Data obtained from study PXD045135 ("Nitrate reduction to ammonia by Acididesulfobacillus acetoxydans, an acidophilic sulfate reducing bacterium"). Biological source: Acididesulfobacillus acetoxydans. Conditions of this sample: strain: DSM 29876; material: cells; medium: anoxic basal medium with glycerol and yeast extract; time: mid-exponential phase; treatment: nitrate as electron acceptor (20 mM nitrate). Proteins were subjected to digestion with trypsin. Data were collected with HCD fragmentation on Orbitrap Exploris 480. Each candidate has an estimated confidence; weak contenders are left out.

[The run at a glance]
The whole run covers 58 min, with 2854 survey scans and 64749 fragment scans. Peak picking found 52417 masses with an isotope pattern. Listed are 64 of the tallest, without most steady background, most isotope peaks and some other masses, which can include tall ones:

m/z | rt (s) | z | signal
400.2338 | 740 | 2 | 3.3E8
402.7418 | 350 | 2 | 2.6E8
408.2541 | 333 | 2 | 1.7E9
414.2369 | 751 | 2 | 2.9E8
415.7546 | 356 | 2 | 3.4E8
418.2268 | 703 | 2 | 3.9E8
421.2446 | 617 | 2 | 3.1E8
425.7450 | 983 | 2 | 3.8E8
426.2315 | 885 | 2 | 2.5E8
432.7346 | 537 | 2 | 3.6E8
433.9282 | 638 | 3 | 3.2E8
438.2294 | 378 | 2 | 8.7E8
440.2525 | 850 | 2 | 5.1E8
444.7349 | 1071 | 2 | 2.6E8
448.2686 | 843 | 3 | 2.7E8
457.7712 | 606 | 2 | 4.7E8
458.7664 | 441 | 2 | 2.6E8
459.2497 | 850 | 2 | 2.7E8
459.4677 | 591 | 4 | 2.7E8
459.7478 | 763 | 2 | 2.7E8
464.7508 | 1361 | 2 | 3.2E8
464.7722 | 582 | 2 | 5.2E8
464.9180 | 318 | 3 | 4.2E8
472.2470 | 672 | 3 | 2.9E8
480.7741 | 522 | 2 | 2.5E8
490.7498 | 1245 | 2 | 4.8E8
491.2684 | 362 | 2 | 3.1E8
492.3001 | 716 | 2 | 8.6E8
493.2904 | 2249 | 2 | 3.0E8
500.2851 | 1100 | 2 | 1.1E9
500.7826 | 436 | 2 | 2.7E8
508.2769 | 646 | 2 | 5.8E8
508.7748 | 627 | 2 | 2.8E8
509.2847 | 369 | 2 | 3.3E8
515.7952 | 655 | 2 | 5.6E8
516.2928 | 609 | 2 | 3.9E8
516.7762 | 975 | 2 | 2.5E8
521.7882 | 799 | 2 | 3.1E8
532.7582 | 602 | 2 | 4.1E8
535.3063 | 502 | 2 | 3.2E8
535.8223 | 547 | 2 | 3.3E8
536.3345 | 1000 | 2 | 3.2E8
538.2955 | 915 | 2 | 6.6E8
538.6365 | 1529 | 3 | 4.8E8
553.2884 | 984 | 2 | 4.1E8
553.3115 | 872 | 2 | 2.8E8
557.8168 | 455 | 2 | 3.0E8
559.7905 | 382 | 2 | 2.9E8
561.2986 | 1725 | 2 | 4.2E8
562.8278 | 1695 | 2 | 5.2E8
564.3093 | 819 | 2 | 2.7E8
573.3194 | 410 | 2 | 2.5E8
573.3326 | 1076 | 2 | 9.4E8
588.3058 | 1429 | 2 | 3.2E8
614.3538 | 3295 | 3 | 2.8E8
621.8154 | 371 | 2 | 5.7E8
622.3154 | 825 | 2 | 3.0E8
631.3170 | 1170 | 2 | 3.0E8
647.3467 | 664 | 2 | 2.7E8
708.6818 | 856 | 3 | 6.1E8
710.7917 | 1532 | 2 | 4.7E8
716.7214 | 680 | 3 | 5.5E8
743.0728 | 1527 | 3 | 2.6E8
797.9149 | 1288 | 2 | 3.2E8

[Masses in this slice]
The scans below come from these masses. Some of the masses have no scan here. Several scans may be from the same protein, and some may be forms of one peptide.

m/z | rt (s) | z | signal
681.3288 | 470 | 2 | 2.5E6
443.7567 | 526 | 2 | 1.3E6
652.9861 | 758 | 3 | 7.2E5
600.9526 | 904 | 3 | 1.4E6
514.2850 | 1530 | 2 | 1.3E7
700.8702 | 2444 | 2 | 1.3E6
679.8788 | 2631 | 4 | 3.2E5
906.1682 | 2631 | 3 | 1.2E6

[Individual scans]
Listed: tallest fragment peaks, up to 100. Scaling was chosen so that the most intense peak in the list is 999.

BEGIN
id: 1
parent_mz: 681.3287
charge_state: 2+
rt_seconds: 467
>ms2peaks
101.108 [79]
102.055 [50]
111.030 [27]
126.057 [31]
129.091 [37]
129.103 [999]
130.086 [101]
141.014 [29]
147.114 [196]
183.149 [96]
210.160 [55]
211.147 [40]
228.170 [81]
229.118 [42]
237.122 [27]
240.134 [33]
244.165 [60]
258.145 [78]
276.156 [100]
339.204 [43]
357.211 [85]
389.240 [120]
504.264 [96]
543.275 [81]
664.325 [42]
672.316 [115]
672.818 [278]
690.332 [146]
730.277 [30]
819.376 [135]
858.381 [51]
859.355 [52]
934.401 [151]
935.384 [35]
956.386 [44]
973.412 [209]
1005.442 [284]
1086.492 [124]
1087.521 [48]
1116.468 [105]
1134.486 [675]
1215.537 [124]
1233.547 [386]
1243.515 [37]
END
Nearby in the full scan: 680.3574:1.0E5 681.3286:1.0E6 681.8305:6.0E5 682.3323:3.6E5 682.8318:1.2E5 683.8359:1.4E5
Peak assignments: 129.103 y1-H2O; 1134.486 y10; 1233.547 y11; 1005.442 y9; 672.818 p-NH3^2; 973.412 b9; 147.114 y1; 934.401 y8; 690.332 y6; 819.376 y7; 1086.492 b10; 1215.537 b11; 389.240 y3; 672.316 b6; 1116.468 y10-H2O; 130.086 y1-NH3; 276.156 y2; 504.264 y4; 357.211 b3; 543.275 b5; 228.170 b2; 101.108 a1; 258.145 y2-H2O; 210.160 b2-H2O; 858.381 b8; 102.055 E immonium; 956.386 b9-NH3; 339.204 b3-H2O; 229.118 VE internal; 211.147 b2-NH3
Peptide: KVEADEGEDLEK - 99%
From: AAA-ATPase-like protein (DEACI_1852, A0A8S0W7W1)

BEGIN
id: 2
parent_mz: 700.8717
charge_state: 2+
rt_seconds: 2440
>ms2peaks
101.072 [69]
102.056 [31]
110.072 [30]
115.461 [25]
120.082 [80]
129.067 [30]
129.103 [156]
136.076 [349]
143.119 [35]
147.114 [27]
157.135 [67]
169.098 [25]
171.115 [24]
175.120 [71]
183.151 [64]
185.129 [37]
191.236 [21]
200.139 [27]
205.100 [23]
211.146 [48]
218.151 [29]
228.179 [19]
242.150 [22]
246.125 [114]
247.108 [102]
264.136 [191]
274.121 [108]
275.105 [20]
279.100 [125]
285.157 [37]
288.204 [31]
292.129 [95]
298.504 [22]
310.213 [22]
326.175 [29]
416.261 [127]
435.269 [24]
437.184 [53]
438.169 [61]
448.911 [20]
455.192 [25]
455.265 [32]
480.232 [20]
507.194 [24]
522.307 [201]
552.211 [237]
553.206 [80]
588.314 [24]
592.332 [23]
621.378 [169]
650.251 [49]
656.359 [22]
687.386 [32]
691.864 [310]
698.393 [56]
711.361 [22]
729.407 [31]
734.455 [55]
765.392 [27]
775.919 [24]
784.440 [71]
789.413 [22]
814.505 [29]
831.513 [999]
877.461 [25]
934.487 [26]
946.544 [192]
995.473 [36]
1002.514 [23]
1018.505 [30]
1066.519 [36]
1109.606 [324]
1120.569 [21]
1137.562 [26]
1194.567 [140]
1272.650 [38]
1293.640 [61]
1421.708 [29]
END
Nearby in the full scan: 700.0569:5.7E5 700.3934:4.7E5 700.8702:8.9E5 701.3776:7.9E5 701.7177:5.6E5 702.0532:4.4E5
Peak assignments: 831.513 y7; 136.076 Y immonium; 1109.606 y9; 691.864 p-H2O^2; 552.211 b4-H2O; 522.307 y4; 946.544 y8; 264.136 a2; 621.378 y5; 416.261 y7^2; 279.100 YD internal; 274.121 b2-H2O; 292.129 b2; 553.206 b4-NH3; 120.082 F immonium; 175.120 y1; 101.072 a1; 183.151 PL-CO internal; 438.169 b3-NH3; 734.455 y6; 437.184 b3-H2O; 650.251 b5-NH3; 211.146 PL internal; 1272.650 y10; 288.204 y2; 326.175 DPL internal; 455.192 b3; 435.269 y3; 310.213 PLV internal; 275.105 b2-NH3
Peptide: QYYDPLVSFLR - 99%
From: AAA-ATPase-like protein (DEACI_1852, A0A8S0W7W1)
Probable co-eluting peptide: LAGGVAVIQVGAATETEMKEK (3+, m/z 701.38): 147.114 y1; 185.129 b2; 242.150 b3; 995.473 y8; 1066.519 y9; 1194.567 y11; 1293.640 y12; 1421.708 y13

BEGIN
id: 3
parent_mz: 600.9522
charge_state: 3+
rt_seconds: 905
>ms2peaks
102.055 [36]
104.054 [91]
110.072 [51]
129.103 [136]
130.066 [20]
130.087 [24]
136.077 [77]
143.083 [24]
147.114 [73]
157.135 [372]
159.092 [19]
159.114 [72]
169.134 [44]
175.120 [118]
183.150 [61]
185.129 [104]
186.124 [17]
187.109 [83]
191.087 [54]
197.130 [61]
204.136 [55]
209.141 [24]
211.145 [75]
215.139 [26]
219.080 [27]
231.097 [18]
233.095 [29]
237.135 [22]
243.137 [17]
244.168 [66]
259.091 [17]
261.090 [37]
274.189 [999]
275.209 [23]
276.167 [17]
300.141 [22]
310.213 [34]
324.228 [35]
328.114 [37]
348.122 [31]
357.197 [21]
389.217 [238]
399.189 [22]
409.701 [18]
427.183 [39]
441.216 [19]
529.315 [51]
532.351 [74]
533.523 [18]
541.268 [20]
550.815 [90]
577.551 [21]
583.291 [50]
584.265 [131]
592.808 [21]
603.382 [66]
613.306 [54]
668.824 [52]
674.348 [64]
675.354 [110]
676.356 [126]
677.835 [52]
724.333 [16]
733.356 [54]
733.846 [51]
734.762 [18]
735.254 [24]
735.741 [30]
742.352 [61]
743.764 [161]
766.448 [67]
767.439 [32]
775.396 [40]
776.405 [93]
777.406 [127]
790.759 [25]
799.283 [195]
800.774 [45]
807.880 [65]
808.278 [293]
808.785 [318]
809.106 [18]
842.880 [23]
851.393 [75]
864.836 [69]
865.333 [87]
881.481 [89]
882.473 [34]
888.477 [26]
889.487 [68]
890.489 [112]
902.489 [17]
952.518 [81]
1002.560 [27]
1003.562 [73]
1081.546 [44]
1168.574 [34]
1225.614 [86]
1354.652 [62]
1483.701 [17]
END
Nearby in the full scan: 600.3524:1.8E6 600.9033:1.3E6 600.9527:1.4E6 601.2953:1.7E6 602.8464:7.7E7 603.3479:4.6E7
Peak assignments: 129.103 y1-H2O; 104.054 M immonium; 881.481 y8; 1225.614 y12; 187.109 b2; 952.518 y9; 136.077 Y immonium; 851.393 y16^2; 532.351 y5; 147.114 y1; 159.114 a2; 766.448 y7; 603.382 y6; 807.880 y15^2; 1354.652 y13; 742.352 y14^2; 613.306 y12^2; 733.356 y14-H2O^2; 668.824 y13-H2O^2; 677.835 y13^2; 733.846 y14-NH3^2; 1081.546 y10; 102.055 E immonium; 1168.574 y11; 348.122 SME internal; 130.087 y1-NH3; 842.880 y16-NH3^2; 275.209 y2; 300.141 b3-H2O; 1483.701 y14
Peptide: VSMEEGSEADYAGSIKK - 99%
From: AAA-ATPase-like protein (DEACI_1852, A0A8S0W7W1)

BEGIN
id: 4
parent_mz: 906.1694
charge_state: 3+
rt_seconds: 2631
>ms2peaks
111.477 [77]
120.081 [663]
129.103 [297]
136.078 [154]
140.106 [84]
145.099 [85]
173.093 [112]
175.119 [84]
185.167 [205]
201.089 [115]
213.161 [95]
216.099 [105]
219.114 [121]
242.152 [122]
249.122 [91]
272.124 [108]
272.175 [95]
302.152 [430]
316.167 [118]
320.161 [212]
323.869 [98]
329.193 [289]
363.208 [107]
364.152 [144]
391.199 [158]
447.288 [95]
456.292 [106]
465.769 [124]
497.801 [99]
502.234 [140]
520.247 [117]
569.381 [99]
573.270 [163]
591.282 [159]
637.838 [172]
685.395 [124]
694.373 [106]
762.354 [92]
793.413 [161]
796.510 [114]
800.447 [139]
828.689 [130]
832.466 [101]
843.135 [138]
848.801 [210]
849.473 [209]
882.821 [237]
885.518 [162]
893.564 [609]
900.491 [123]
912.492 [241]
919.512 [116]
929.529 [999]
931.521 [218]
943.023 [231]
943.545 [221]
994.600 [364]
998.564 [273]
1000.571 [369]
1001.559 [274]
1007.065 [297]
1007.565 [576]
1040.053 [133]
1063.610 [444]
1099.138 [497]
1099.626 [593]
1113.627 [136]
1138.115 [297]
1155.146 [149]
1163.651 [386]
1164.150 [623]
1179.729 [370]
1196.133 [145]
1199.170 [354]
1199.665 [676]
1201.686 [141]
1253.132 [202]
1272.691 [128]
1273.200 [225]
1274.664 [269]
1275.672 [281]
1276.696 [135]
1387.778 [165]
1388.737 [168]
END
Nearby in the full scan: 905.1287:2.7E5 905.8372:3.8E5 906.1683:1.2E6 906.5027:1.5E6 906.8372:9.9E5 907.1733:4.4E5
Peak assignments: 1199.665 y22^2+i; 120.081 F immonium; 1164.150 y21^2+i; 893.564 y8; 1007.565 y18^2+i; 1099.138 y20^2; 1063.610 y19^2; 302.152 b3-H2O; 1163.651 y21^2; 1179.729 y11; 994.600 y9; 1199.170 y22^2; 1007.065 y18^2; 998.564 y18-NH3^2; 943.023 y17^2; 1273.200 y23^2+i; 320.161 b3; 848.801 y23^3; 573.270 b6-H2O; 885.518 y16^2; 591.282 b6; 391.199 b4; 136.078 Y immonium; 1155.146 y21-NH3^2; 502.234 b5-H2O; 1272.691 y23^2; 900.491 p-NH3^3; 520.247 b5; 796.510 y7; 173.093 b2; 272.124 AEA internal; 363.208 a4; 456.292 y4; 569.381 y5; 497.801 y9^2; 272.175 y2; 447.288 y8^2; 145.099 a2; 175.119 y1
Peptide: ATFAEALQDAEKYVGKTPNILALPR - 99%
From: LarA-like N-terminal domain-containing protein (DEACI_0069, A0A8S0XB46)

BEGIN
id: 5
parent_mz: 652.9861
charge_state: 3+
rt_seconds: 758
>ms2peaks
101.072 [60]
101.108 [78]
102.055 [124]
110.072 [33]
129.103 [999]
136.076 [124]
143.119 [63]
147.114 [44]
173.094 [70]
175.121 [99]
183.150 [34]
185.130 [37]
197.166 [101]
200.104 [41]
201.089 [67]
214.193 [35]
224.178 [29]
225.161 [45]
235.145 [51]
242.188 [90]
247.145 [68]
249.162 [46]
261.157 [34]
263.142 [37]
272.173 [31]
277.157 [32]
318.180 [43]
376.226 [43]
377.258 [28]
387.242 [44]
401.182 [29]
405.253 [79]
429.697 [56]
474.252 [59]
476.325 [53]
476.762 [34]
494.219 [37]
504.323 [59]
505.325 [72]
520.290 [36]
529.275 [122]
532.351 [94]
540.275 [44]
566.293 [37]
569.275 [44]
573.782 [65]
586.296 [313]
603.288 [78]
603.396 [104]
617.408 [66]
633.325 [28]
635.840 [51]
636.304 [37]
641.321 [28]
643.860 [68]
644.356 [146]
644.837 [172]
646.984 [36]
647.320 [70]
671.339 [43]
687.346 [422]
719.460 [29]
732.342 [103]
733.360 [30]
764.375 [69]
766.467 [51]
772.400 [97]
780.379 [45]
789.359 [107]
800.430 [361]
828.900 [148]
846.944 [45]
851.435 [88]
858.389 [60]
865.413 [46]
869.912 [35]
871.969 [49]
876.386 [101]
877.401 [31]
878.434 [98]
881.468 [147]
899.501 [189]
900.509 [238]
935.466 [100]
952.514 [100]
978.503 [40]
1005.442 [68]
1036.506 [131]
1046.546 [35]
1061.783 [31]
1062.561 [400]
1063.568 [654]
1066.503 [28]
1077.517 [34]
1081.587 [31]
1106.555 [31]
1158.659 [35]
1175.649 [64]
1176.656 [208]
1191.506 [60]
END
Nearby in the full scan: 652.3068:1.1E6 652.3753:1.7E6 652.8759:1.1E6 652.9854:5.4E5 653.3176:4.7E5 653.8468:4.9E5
Against scan 3, this peptide measures about 156.10 Da heavier. Shared peaks include that scan's y1, y5, y6, y8 and y9.
Peak assignments: 129.103 y1-H2O; 1063.568 y10-H2O; 881.468 y8; 102.055 E immonium; 136.076 Y immonium; 789.359 b7; 603.396 y6; 732.342 b6; 876.386 b8; 952.514 y9; 532.351 y5; 101.108 K immonium; 603.288 b5; 647.320 p-NH3^3; 1005.442 b9; 858.389 b8-H2O; 1191.506 b11; 474.252 b4; 429.697 b8-H2O^2; 147.114 y1; 494.219 b9-H2O^2; 646.984 p-H2O^3; 476.762 y9^2; 733.360 y14-H2O^2
Peptide: RVSMEEGSEADYAGSIKK - 99%
From: AAA-ATPase-like protein (DEACI_1852, A0A8S0W7W1)
Probable co-eluting peptide: KIYVITGPNGGGK (2+, m/z 652.38): 242.188 b2; 261.157 y3; 318.180 y4; 405.253 b3; 504.323 b4; 529.275 y6; 586.296 y7; 617.408 b5; 687.346 y8; 800.430 y9; 899.501 y10; 1062.561 y11; 1175.649 y12

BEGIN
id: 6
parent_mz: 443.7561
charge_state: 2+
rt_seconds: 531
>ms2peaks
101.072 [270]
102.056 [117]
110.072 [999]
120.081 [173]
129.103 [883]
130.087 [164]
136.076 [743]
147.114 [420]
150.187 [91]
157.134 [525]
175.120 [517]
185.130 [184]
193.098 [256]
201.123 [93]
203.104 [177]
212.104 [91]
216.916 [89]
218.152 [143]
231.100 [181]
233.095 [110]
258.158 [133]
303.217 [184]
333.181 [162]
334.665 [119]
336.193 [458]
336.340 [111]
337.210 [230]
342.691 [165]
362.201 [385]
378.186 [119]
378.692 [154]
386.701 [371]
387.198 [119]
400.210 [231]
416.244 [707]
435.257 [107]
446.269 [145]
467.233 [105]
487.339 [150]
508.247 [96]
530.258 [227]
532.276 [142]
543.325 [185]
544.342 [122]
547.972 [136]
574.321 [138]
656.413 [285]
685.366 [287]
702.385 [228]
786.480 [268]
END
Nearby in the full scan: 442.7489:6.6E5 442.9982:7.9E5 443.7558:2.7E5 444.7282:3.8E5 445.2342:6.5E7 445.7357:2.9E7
Peak assignments: 129.103 y1-H2O; 157.134 a2; 147.114 y1; 685.366 y6-NH3; 101.072 Q immonium; 702.385 y6; 185.130 b2; 342.691 y6-H2O^2; 130.087 y1-NH3; 333.181 y3; 446.269 y4; 218.152 y2; 574.321 y5; 201.123 y2-NH3
Peptide: ALQQIDAK - 99%
From: AAA-ATPase-like protein (DEACI_1852, A0A8S0W7W1)

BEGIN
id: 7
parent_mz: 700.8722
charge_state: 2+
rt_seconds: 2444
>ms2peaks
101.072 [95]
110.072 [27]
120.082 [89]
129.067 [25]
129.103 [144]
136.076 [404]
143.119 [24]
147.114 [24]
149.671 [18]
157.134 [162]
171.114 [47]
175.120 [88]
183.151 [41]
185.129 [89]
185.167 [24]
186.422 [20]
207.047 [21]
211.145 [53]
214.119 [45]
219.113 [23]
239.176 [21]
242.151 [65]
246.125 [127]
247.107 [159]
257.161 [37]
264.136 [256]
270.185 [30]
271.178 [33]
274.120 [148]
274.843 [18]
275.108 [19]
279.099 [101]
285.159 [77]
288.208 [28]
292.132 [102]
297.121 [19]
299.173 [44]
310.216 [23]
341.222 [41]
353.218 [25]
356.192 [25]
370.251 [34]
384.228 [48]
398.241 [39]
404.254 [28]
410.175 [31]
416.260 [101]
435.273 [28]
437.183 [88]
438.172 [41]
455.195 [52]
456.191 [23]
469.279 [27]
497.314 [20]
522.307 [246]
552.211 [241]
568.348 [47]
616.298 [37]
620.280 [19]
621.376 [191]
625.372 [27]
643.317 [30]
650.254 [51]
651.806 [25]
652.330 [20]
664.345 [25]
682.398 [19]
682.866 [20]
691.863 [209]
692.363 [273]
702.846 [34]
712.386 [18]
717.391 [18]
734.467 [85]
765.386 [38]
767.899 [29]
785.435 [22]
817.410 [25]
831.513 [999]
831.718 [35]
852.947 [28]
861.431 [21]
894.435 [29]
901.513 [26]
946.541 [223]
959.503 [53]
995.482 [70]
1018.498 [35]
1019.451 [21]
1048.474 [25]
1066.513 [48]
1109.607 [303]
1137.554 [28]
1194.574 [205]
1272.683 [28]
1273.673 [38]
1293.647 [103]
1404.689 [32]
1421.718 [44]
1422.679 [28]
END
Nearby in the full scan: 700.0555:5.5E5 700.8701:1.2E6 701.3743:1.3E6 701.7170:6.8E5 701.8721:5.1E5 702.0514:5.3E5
The same precursor as scan 2 and at about the same time. The peaks in common include that scan's y3, y4, y5, y6, y7, y7^2, y8 and y9.
Peak assignments: 831.513 y7; 136.076 Y immonium; 1109.607 y9; 692.363 p-H2O^2+i; 264.136 a2; 522.307 y4; 552.211 b4-H2O; 946.541 y8; 691.863 p-H2O^2; 621.376 y5; 274.120 b2-H2O; 292.132 b2; 279.099 YD internal; 416.260 y7^2; 101.072 a1; 120.082 F immonium; 175.120 y1; 437.183 b3-H2O; 734.467 y6; 211.145 PL internal; 455.195 b3; 650.254 b5-NH3; 438.172 b3-NH3; 183.151 PL-CO internal; 271.178 y2-NH3; 435.273 y3; 288.208 y2; 310.216 PLV internal; 275.108 b2-NH3
Peptide: QYYDPLVSFLR - 99%
From: AAA-ATPase-like protein (DEACI_1852, A0A8S0W7W1)
Probable co-eluting peptide: LAGGVAVIQVGAATETEMKEK (3+, m/z 701.38): 147.114 y1; 185.129 b2; 242.151 b3; 299.173 b4; 398.241 b5; 404.254 y3; 469.279 b6; 568.348 b7; 765.386 y6; 894.435 y7; 995.482 y8; 1066.513 y9; 1137.554 y10; 1194.574 y11; 1293.647 y12

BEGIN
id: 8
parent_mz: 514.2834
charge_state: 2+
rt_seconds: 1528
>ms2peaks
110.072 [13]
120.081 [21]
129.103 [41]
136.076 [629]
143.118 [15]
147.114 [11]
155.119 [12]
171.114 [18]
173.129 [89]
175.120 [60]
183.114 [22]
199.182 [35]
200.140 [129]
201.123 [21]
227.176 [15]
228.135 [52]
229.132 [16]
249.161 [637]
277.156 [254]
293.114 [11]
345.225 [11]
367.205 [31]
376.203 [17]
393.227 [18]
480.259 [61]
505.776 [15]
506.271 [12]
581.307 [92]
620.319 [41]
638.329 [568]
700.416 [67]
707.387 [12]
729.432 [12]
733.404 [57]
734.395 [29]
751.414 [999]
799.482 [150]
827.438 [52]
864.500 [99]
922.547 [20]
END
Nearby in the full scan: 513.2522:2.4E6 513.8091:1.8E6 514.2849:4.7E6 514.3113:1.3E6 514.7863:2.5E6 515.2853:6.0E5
Peak assignments: 751.414 y7; 249.161 a2; 136.076 Y immonium; 638.329 y6; 277.156 b2; 864.500 y8; 581.307 y5; 480.259 y4; 175.120 y1; 733.404 y7-H2O; 620.319 y6-H2O; 199.182 LL-CO internal; 367.205 y7-H2O^2; 120.081 F immonium; 171.114 LG internal; 393.227 y3; 376.203 y3-NH3; 229.132 y2-NH3; 227.176 LL internal; 505.776 p-NH3^2; 143.118 LG-CO internal
Peptide: YLLGTSFAR - 90%

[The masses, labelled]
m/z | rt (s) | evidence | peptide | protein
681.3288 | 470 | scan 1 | KVEADEGEDLEK | AAA-ATPase-like protein (A0A8S0W7W1)
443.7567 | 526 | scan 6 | ALQQIDAK | AAA-ATPase-like protein (A0A8S0W7W1)
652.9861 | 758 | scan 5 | RVSMEEGSEADYAGSIKK | AAA-ATPase-like protein (A0A8S0W7W1)
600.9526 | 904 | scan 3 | VSMEEGSEADYAGSIKK | AAA-ATPase-like protein (A0A8S0W7W1)
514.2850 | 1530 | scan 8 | YLLGTSFAR | -
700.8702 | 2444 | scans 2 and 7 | QYYDPLVSFLR | AAA-ATPase-like protein (A0A8S0W7W1)
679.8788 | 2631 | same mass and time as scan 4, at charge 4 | ATFAEALQDAEKYVGKTPNILALPR | LarA-like N-terminal domain-containing protein (A0A8S0XB46)
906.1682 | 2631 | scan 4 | ATFAEALQDAEKYVGKTPNILALPR | LarA-like N-terminal domain-containing protein (A0A8S0XB46)

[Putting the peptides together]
- Scans 1, 2, 3, 5, 6 and 7: 5 peptides of AAA-ATPase-like protein (DEACI_1852, A0A8S0W7W1). These scans cover residues 149-166, 197-207, 511-522 and 527-534 of its 574 residues.